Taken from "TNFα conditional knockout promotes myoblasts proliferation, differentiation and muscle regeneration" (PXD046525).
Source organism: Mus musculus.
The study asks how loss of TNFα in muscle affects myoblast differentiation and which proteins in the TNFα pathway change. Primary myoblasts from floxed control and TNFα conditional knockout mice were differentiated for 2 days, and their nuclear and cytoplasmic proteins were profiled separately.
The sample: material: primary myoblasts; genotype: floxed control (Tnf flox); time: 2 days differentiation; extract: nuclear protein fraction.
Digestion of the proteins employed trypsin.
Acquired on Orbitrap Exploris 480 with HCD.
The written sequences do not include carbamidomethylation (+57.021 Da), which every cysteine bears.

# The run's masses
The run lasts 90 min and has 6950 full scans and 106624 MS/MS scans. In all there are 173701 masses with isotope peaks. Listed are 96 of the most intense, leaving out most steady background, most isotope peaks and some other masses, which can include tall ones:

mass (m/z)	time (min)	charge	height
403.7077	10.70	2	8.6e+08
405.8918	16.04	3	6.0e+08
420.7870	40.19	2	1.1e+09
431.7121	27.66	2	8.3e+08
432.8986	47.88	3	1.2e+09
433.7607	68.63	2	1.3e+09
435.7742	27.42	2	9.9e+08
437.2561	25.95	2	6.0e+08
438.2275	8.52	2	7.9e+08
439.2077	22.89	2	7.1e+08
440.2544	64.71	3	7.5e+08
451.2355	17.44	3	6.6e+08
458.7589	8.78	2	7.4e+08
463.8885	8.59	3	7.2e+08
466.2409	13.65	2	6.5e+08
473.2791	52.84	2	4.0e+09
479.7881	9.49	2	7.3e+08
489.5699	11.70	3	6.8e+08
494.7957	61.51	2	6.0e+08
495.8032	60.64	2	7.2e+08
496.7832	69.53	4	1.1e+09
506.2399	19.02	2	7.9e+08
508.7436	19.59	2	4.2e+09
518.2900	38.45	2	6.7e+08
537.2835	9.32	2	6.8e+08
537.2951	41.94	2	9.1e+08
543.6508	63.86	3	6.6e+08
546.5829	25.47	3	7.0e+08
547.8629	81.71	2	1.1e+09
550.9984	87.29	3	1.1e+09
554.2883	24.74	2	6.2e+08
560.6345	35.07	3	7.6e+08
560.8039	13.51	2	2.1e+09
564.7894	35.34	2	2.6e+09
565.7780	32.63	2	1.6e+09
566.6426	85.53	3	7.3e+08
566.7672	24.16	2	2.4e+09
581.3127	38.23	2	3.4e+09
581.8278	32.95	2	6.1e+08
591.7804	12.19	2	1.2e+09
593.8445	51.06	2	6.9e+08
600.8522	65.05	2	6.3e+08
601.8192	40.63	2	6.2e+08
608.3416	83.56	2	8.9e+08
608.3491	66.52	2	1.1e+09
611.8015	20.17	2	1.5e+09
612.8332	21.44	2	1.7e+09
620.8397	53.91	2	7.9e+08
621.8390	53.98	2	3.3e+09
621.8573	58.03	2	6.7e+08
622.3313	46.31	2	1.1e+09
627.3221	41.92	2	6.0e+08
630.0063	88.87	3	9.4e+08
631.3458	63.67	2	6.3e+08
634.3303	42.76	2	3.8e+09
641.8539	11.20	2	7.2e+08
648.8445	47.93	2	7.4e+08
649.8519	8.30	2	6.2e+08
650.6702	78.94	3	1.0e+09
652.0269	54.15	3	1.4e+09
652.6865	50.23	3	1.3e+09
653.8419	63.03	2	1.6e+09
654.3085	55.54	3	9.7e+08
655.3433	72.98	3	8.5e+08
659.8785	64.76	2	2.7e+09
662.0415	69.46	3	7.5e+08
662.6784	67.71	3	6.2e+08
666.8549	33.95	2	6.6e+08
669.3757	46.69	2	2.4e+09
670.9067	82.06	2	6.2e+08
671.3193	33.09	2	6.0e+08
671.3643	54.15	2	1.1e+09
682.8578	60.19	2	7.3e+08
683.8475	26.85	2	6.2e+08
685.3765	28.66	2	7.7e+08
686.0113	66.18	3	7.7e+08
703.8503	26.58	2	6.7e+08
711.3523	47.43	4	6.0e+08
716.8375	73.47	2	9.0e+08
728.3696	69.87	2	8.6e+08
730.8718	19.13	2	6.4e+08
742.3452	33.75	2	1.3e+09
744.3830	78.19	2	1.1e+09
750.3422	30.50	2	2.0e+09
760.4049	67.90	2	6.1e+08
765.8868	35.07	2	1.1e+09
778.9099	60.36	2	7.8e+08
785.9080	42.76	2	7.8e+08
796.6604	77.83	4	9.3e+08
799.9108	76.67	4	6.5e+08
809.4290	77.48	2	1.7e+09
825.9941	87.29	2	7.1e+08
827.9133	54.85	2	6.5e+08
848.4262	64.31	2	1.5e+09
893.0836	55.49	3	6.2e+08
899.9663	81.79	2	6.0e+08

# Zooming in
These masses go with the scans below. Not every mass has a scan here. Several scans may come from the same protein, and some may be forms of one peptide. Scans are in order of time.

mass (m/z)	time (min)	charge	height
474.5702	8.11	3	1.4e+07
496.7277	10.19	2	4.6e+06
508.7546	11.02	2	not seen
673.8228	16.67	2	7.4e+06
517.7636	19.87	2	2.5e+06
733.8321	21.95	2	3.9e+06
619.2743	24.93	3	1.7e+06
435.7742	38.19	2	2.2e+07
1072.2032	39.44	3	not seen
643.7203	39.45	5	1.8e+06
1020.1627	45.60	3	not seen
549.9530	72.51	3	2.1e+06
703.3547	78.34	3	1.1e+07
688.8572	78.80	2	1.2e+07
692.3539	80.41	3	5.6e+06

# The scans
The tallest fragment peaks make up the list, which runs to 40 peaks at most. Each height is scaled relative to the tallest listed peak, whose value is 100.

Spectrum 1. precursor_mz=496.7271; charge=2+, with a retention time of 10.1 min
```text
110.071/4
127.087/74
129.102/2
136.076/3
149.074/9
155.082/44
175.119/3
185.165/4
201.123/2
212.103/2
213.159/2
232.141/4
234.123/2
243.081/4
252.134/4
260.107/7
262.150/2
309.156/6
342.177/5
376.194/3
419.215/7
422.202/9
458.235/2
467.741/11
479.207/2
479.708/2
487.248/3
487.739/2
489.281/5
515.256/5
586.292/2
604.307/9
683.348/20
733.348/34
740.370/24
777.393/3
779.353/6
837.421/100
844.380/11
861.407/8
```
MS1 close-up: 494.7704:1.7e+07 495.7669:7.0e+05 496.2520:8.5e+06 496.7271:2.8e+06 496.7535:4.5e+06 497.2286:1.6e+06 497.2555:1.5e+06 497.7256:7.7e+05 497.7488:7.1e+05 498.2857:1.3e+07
Assignment: MQEDLNSR
Chance of being right: 0.99
Next best: none
Assignments:
```text
110.071/4 (?)
127.087/74 (?)
129.102/2 (?)
136.076/3 (?)
149.074/9 (?)
155.082/44 (?)
175.119/3 (y1)
185.165/4 (?)
201.123/2 (?)
212.103/2 (?)
213.159/2 (?)
232.141/4 (?)
234.123/2 (?)
243.081/4 (b2-NH3)
252.134/4 (?)
260.107/7 (b2)
262.150/2 (y2)
309.156/6 (?)
342.177/5 (?)
376.194/3 (y3)
419.215/7 (?)
422.202/9 (y7-H2O++)
458.235/2 (?)
467.741/11 (?)
479.207/2 (?)
479.708/2 (?)
487.248/3 (?)
487.739/2 (?)
489.281/5 (y4)
515.256/5 (?)
586.292/2 (y5-H2O)
604.307/9 (y5)
683.348/20 (?)
733.348/34 (y6)
740.370/24 (?)
777.393/3 (?)
779.353/6 (?)
837.421/100 (?)
844.380/11 (y7-NH3)
861.407/8 (y7)
```

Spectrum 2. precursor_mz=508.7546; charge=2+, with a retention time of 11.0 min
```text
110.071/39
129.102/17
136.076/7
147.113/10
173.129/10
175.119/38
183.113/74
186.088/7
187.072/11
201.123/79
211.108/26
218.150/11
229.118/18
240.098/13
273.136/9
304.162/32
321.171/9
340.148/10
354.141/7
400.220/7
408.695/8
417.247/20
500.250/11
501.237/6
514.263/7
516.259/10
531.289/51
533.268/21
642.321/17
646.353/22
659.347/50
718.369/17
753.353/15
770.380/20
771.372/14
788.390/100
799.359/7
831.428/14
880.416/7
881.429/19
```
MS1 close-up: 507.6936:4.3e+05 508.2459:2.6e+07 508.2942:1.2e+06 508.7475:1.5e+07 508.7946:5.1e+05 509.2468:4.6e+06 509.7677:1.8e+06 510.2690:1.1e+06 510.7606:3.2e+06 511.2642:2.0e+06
Assignment: EVEQNLER
Chance of being right: 0.99
Next best: none
Assignments:
```text
110.071/39 (?)
129.102/17 (?)
136.076/7 (?)
147.113/10 (?)
173.129/10 (?)
175.119/38 (y1)
183.113/74 (?)
186.088/7 (?)
187.072/11 (?)
201.123/79 (a2)
211.108/26 (b2-H2O)
218.150/11 (?)
229.118/18 (b2)
240.098/13 (?)
273.136/9 (?)
304.162/32 (y2)
321.171/9 (y5-H2O++)
340.148/10 (b3-H2O)
354.141/7 (?)
400.220/7 (y3-NH3)
408.695/8 (?)
417.247/20 (y3)
500.250/11 (?)
501.237/6 (?)
514.263/7 (y4-NH3)
516.259/10 (?)
531.289/51 (y4)
533.268/21 (?)
642.321/17 (y5-NH3)
646.353/22 (?)
659.347/50 (y5)
718.369/17 (?)
753.353/15 (?)
770.380/20 (y6-H2O)
771.372/14 (?)
788.390/100 (y6)
799.359/7 (?)
831.428/14 (?)
880.416/7 (?)
881.429/19 (?)
```

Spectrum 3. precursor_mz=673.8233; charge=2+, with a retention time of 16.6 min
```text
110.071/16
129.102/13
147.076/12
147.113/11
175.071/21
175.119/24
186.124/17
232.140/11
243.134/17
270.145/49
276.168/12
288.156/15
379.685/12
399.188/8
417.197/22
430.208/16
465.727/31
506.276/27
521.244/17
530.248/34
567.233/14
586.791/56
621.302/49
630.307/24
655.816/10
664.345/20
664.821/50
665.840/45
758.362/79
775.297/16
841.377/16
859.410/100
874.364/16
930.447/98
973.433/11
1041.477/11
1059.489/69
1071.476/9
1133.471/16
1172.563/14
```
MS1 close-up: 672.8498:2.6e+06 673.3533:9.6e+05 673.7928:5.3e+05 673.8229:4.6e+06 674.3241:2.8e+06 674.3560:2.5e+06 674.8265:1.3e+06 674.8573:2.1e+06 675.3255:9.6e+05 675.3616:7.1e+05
Assignment: SSLEATHDMVTR
Chance of being right: 0.99
Next best: none
Assignments:
```text
110.071/16 (H immonium)
129.102/13 (?)
147.076/12 (a2)
147.113/11 (?)
175.071/21 (b2)
175.119/24 (y1)
186.124/17 (?)
232.140/11 (?)
243.134/17 (internal LE)
270.145/49 (b3-H2O)
276.168/12 (y2)
288.156/15 (b3)
379.685/12 (y6++)
399.188/8 (b4-H2O)
417.197/22 (b4)
430.208/16 (y7++)
465.727/31 (y8++)
506.276/27 (y4)
521.244/17 (y9-H2O++)
530.248/34 (y9++)
567.233/14 (?)
586.791/56 (y10++)
621.302/49 (y5)
630.307/24 (y11++)
655.816/10 (?)
664.345/20 (?)
664.821/50 (precursor-H2O++)
665.840/45 (?)
758.362/79 (y6)
775.297/16 (?)
841.377/16 (b8)
859.410/100 (y7)
874.364/16 (?)
930.447/98 (y8)
973.433/11 (?)
1041.477/11 (y9-H2O)
1059.489/69 (y9)
1071.476/9 (b10)
1133.471/16 (?)
1172.563/14 (y10)
```

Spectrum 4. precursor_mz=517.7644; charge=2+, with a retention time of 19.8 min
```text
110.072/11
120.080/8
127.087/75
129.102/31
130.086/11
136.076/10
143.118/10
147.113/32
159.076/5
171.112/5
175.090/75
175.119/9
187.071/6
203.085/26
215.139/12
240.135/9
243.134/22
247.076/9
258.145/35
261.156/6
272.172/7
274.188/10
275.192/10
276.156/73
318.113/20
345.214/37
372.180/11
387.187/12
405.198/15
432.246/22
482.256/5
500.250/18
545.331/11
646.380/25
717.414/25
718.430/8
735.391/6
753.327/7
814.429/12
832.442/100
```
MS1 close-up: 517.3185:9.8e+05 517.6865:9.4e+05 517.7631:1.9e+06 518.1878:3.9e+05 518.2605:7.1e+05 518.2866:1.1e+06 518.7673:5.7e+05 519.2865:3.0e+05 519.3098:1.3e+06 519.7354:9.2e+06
Assignment: AMDATLSPTK
Chance of being right: 0.99
Next best: none
Assignments:
```text
110.072/11 (?)
120.080/8 (?)
127.087/75 (?)
129.102/31 (y1-H2O)
130.086/11 (y1-NH3)
136.076/10 (?)
143.118/10 (?)
147.113/32 (y1)
159.076/5 (internal DA-CO)
171.112/5 (?)
175.090/75 (a2)
175.119/9 (?)
187.071/6 (internal DA)
203.085/26 (b2)
215.139/12 (internal TL)
240.135/9 (?)
243.134/22 (?)
247.076/9 (internal MD)
258.145/35 (?)
261.156/6 (?)
272.172/7 (?)
274.188/10 (?)
275.192/10 (?)
276.156/73 (?)
318.113/20 (b3)
345.214/37 (y3)
372.180/11 (?)
387.187/12 (?)
405.198/15 (?)
432.246/22 (y4)
482.256/5 (?)
500.250/18 (?)
545.331/11 (y5)
646.380/25 (y6)
717.414/25 (y7)
718.430/8 (?)
735.391/6 (?)
753.327/7 (?)
814.429/12 (y8-H2O)
832.442/100 (y8)
```

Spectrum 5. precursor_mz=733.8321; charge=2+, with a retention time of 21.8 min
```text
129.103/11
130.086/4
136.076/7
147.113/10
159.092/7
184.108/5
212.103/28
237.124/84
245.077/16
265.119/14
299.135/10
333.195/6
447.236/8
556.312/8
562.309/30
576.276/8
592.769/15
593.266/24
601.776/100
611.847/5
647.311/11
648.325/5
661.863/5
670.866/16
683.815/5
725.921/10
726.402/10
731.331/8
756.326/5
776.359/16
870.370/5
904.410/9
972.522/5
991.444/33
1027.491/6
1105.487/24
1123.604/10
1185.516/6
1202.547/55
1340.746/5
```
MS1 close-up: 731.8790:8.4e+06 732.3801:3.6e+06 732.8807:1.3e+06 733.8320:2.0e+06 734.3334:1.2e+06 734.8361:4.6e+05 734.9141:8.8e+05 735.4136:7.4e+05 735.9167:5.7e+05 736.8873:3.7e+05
Assignment: TYPNSQEAENWK
Chance of being right: 0.99
Next best: none
Assignments:
```text
129.103/11 (y1-H2O)
130.086/4 (y1-NH3)
136.076/7 (Y immonium)
147.113/10 (y1)
159.092/7 (W immonium)
184.108/5 (internal PN-CO)
212.103/28 (internal PN)
237.124/84 (a2)
245.077/16 (?)
265.119/14 (b2)
299.135/10 (internal PNS)
333.195/6 (y2)
447.236/8 (y3)
556.312/8 (?)
562.309/30 (?)
576.276/8 (y4)
592.769/15 (y10-H2O++)
593.266/24 (y10-NH3++)
601.776/100 (y10++)
611.847/5 (?)
647.311/11 (y5)
648.325/5 (?)
661.863/5 (?)
670.866/16 (?)
683.815/5 (?)
725.921/10 (?)
726.402/10 (?)
731.331/8 (?)
756.326/5 (?)
776.359/16 (y6)
870.370/5 (?)
904.410/9 (y7)
972.522/5 (?)
991.444/33 (y8)
1027.491/6 (?)
1105.487/24 (y9)
1123.604/10 (?)
1185.516/6 (y10-NH3)
1202.547/55 (y10)
1340.746/5 (?)
```

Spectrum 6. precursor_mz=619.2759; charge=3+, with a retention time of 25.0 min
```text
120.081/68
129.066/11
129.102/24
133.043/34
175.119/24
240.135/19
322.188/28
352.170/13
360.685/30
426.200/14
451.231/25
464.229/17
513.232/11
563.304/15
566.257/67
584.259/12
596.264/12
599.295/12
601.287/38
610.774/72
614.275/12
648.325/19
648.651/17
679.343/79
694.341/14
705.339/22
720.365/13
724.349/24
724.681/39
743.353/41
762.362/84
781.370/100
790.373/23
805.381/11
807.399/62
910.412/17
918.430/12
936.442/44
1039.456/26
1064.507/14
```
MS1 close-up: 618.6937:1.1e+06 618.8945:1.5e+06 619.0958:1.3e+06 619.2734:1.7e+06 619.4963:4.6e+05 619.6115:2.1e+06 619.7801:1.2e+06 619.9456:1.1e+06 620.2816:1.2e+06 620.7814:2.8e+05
Assignment: EKDASTCQEQLDEFR
Chance of being right: 0.99
Next best: none
Assignments:
```text
120.081/68 (F immonium)
129.066/11 (?)
129.102/24 (?)
133.043/34 (C(cam) immonium)
175.119/24 (y1)
240.135/19 (b2-H2O)
322.188/28 (y2)
352.170/13 (?)
360.685/30 (?)
426.200/14 (b4-H2O)
451.231/25 (y3)
464.229/17 (?)
513.232/11 (b5-H2O)
563.304/15 (?)
566.257/67 (y4)
584.259/12 (?)
596.264/12 (?)
599.295/12 (?)
601.287/38 (?)
610.774/72 (?)
614.275/12 (b6-H2O)
648.325/19 (?)
648.651/17 (?)
679.343/79 (y5)
694.341/14 (?)
705.339/22 (?)
720.365/13 (?)
724.349/24 (?)
724.681/39 (?)
743.353/41 (?)
762.362/84 (?)
781.370/100 (?)
790.373/23 (y6-NH3)
805.381/11 (?)
807.399/62 (y6)
910.412/17 (?)
918.430/12 (y7-H2O)
936.442/44 (y7)
1039.456/26 (?)
1064.507/14 (y8)
```

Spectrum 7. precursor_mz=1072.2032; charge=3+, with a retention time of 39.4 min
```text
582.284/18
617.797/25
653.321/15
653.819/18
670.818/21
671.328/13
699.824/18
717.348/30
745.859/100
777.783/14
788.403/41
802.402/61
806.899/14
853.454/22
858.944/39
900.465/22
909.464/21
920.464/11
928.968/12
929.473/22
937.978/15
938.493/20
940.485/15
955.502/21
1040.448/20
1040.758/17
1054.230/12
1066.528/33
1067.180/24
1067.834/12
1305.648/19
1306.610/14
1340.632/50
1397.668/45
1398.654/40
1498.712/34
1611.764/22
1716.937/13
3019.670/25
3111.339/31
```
Assignment: RQQHEQLNEAAQGILTGPGDMSPSASQVHK
Chance of being right: 0.90
Next best: none
Assignments:
```text
582.284/18 (b9++)
617.797/25 (b10++)
653.321/15 (b11++)
653.819/18 (b11++ M+1)
670.818/21 (y13++)
671.328/13 (?)
699.824/18 (?)
717.348/30 (b12++)
745.859/100 (b13++)
777.783/14 (?)
788.403/41 (?)
802.402/61 (b14++)
806.899/14 (?)
853.454/22 (y8)
858.944/39 (b15++)
900.465/22 (b16-H2O++)
909.464/21 (b16++)
920.464/11 (b7)
928.968/12 (b17-H2O++)
929.473/22 (b17-NH3++)
937.978/15 (b17++)
938.493/20 (?)
940.485/15 (y9)
955.502/21 (?)
1040.448/20 (?)
1040.758/17 (?)
1054.230/12 (?)
1066.528/33 (precursor-NH3+++)
1067.180/24 (?)
1067.834/12 (?)
1305.648/19 (b11)
1306.610/14 (?)
1340.632/50 (y13)
1397.668/45 (y14)
1398.654/40 (?)
1498.712/34 (y15)
1611.764/22 (y16)
1716.937/13 (?)
3019.670/25 (?)
3111.339/31 (?)
```

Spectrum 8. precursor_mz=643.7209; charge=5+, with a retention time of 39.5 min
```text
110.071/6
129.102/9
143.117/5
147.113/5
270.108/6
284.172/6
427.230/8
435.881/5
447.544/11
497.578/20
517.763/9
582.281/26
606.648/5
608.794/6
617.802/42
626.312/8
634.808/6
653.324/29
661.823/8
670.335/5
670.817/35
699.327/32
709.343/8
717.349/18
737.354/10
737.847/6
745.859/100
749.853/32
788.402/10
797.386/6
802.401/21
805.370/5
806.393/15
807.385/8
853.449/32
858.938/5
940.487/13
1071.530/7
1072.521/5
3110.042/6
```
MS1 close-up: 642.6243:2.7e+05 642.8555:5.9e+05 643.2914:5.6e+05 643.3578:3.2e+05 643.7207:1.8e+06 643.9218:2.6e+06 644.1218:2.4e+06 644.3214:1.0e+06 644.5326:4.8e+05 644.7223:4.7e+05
The same neutral mass as scan 7, in a different charge state and at about the same time. The peaks in common include that scan's b11++, b12++, b13++, b14++, b15++, y8, y9 and y13++.
Assignment: RQQHEQLNEAAQGILTGPGDMSPSASQVHK
Chance of being right: 0.99
Next best: none
Assignments:
```text
110.071/6 (H immonium)
129.102/9 (y1-H2O)
143.117/5 (?)
147.113/5 (y1)
270.108/6 (internal PGD)
284.172/6 (y2)
427.230/8 (y8++)
435.881/5 (b11+++)
447.544/11 (y13+++)
497.578/20 (b13+++)
517.763/9 (b8++)
582.281/26 (b9++)
606.648/5 (b16+++)
608.794/6 (b10-H2O++)
617.802/42 (b10++)
626.312/8 (?)
634.808/6 (?)
653.324/29 (b11++)
661.823/8 (?)
670.335/5 (?)
670.817/35 (y13++)
699.327/32 (y14++)
709.343/8 (?)
717.349/18 (b12++)
737.354/10 (?)
737.847/6 (?)
745.859/100 (b13++)
749.853/32 (y15++)
788.402/10 (?)
797.386/6 (y16-H2O++)
802.401/21 (b14++)
805.370/5 (?)
806.393/15 (y16++)
807.385/8 (b6)
853.449/32 (y8)
858.938/5 (b15++)
940.487/13 (y9)
1071.530/7 (y10)
1072.521/5 (b20++)
3110.042/6 (?)
```

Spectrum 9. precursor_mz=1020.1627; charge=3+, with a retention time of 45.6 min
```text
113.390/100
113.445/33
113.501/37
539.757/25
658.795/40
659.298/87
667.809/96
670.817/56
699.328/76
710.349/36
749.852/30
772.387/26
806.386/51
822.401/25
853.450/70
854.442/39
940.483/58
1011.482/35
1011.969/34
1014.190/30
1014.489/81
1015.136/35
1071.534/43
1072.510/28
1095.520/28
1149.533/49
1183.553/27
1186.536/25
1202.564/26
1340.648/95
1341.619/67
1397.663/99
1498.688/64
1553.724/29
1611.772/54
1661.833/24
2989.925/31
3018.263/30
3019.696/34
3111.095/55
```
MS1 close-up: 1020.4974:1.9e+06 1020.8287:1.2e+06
Relative to scan 8, the neutral mass is about 156.10 Da lighter. The peaks in common include that scan's y8, y9, y10, y13++, y14++, y15++ and y16++. Shifted by that mass, divided by the ion's charge: that scan's b10++ to 539.757 (b9++ here), b13++ to 667.809 (b12++ here).
Assignment: QQHEQLNEAAQGILTGPGDMSPSASQVHK
Chance of being right: 0.90
Next best: none
Assignments:
```text
113.390/100 (?)
113.445/33 (?)
113.501/37 (?)
539.757/25 (b9++)
658.795/40 (b12-H2O++)
659.298/87 (b12-NH3++)
667.809/96 (b12++)
670.817/56 (y13++)
699.328/76 (y14++)
710.349/36 (?)
749.852/30 (y15++)
772.387/26 (b14-NH3++)
806.386/51 (y16++)
822.401/25 (b15-H2O++)
853.450/70 (y8)
854.442/39 (?)
940.483/58 (y9)
1011.482/35 (?)
1011.969/34 (?)
1014.190/30 (?)
1014.489/81 (precursor-NH3+++)
1015.136/35 (?)
1071.534/43 (y10)
1072.510/28 (?)
1095.520/28 (?)
1149.533/49 (b10)
1183.553/27 (?)
1186.536/25 (y11)
1202.564/26 (?)
1340.648/95 (y13)
1341.619/67 (?)
1397.663/99 (y14)
1498.688/64 (y15)
1553.724/29 (?)
1611.772/54 (y16)
1661.833/24 (b15)
2989.925/31 (?)
3018.263/30 (?)
3019.696/34 (?)
3111.095/55 (?)
```

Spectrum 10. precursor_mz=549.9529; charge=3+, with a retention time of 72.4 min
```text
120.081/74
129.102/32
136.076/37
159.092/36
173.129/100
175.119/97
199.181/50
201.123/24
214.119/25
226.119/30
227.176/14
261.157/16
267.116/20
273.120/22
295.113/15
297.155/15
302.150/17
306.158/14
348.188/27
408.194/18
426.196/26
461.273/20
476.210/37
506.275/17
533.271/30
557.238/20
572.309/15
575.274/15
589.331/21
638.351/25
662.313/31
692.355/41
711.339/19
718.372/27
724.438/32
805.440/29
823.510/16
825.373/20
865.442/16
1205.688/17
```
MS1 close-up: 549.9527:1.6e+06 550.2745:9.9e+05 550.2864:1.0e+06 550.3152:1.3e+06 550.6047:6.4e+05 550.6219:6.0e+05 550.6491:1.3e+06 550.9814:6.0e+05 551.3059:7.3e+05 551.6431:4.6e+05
Assignment: LLPQAEMFEQLSNK
Chance of being right: 0.99
Next best: none
Assignments:
```text
120.081/74 (F immonium)
129.102/32 (y1-H2O)
136.076/37 (?)
159.092/36 (?)
173.129/100 (?)
175.119/97 (?)
199.181/50 (a2)
201.123/24 (?)
214.119/25 (?)
226.119/30 (?)
227.176/14 (b2)
261.157/16 (y2)
267.116/20 (?)
273.120/22 (?)
295.113/15 (?)
297.155/15 (internal PQA)
302.150/17 (?)
306.158/14 (?)
348.188/27 (y3)
408.194/18 (?)
426.196/26 (internal PQAE)
461.273/20 (y4)
476.210/37 (?)
506.275/17 (?)
533.271/30 (?)
557.238/20 (internal PQAEM)
572.309/15 (y5-NH3)
575.274/15 (?)
589.331/21 (y5)
638.351/25 (?)
662.313/31 (?)
692.355/41 (?)
711.339/19 (y12++)
718.372/27 (y6)
724.438/32 (?)
805.440/29 (?)
823.510/16 (?)
825.373/20 (?)
865.442/16 (y7)
1205.688/17 (?)
```
Another precursor seems to contribute: M[Oxidation]FLWMVTR [z=2] - 175.119 (y1), 295.113 (b2), 408.194 (b3), 506.275 (y4), 692.355 (y5), 805.440 (y6)

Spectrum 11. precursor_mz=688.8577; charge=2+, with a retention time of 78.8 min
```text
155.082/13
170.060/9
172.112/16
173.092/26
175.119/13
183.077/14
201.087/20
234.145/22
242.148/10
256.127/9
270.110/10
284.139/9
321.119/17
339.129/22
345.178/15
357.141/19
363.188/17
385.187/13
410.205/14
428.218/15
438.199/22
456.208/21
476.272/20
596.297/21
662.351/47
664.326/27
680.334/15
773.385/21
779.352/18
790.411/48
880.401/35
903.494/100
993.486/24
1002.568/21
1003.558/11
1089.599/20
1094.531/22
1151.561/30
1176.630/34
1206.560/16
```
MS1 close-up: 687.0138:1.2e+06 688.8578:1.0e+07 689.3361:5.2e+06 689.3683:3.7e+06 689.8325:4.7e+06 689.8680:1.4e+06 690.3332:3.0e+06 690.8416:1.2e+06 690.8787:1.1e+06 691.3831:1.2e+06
Assignment: EASSVLQWLESK
Chance of being right: 0.99
Next best: none
Assignments:
```text
155.082/13 (?)
170.060/9 (?)
172.112/16 (?)
173.092/26 (a2)
175.119/13 (?)
183.077/14 (b2-H2O)
201.087/20 (b2)
234.145/22 (y2)
242.148/10 (internal LQ)
256.127/9 (?)
270.110/10 (b3-H2O)
284.139/9 (?)
321.119/17 (?)
339.129/22 (?)
345.178/15 (y3-H2O)
357.141/19 (b4-H2O)
363.188/17 (y3)
385.187/13 (?)
410.205/14 (?)
428.218/15 (?)
438.199/22 (?)
456.208/21 (b5-H2O)
476.272/20 (y4)
596.297/21 (?)
662.351/47 (y5)
664.326/27 (?)
680.334/15 (?)
773.385/21 (y6-NH3)
779.352/18 (?)
790.411/48 (y6)
880.401/35 (?)
903.494/100 (y7)
993.486/24 (?)
1002.568/21 (y8)
1003.558/11 (?)
1089.599/20 (y9)
1094.531/22 (?)
1151.561/30 (?)
1176.630/34 (y10)
1206.560/16 (?)
```

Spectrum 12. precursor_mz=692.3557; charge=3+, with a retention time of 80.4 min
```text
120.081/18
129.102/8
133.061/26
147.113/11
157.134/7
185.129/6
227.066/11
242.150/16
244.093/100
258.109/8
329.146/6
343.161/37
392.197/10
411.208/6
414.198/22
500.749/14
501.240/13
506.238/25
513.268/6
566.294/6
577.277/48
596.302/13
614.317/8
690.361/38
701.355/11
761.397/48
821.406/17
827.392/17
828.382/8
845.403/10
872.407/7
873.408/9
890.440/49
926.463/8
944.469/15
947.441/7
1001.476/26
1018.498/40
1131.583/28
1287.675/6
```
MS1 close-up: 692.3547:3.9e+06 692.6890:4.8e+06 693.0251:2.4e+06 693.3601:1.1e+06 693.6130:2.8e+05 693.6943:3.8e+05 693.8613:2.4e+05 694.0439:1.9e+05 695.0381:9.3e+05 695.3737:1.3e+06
Assignment: DQVASLSSGVIQEALANNMK
Chance of being right: 0.99
Next best: none
Assignments:
```text
120.081/18 (?)
129.102/8 (y1-H2O)
133.061/26 (?)
147.113/11 (y1)
157.134/7 (internal AL-CO)
185.129/6 (internal AL)
227.066/11 (b2-NH3)
242.150/16 (internal IQ)
244.093/100 (b2)
258.109/8 (internal QE)
329.146/6 (internal QEA)
343.161/37 (b3)
392.197/10 (y3)
411.208/6 (?)
414.198/22 (b4)
500.749/14 (y9-H2O++)
501.240/13 (?)
506.238/25 (y4)
513.268/6 (?)
566.294/6 (y10++)
577.277/48 (y5)
596.302/13 (b6-H2O)
614.317/8 (b6)
690.361/38 (y6)
701.355/11 (?)
761.397/48 (y7)
821.406/17 (?)
827.392/17 (b9-H2O)
828.382/8 (b9-NH3)
845.403/10 (b9)
872.407/7 (?)
873.408/9 (y8-NH3)
890.440/49 (y8)
926.463/8 (b10-H2O)
944.469/15 (b10)
947.441/7 (?)
1001.476/26 (y9-NH3)
1018.498/40 (y9)
1131.583/28 (y10)
1287.675/6 (y12)
```

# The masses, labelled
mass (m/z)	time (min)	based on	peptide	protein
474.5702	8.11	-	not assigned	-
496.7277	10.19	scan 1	MQEDLNSR	Macf1
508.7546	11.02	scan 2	EVEQNLER	Macf1
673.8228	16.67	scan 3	SSLEATHDMVTR	Macf1
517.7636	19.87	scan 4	AMDATLSPTK	Macf1
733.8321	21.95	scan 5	TYPNSQEAENWK	Macf1
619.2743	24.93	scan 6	EKDASTCQEQLDEFR	Macf1
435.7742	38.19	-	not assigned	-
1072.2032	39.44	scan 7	RQQHEQLNEAAQGILTGPGDMSPSASQVHK	Macf1
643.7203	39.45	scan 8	RQQHEQLNEAAQGILTGPGDMSPSASQVHK	Macf1
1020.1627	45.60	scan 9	QQHEQLNEAAQGILTGPGDMSPSASQVHK	Macf1
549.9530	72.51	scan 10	LLPQAEMFEQLSNK	Macf1
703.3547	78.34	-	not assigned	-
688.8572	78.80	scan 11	EASSVLQWLESK	Macf1
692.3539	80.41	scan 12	DQVASLSSGVIQEALANNMK	Macf1

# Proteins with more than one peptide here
- Scans 1, 2, 3, 4, 5, 6, 7, 8, 9, 10, 11 and 12: 11 peptides of Microtubule-actin cross-linking factor 1, isoforms 1/2/3/4 (Macf1, Q9QXZ0). These scans cover residues 4092-4119, 4129-4140, 4181-4194, 4281-4295, 4435-4446, 4452-4461, 4499-4510, 4512-4519 and 4590-4619 of its 7354 residues.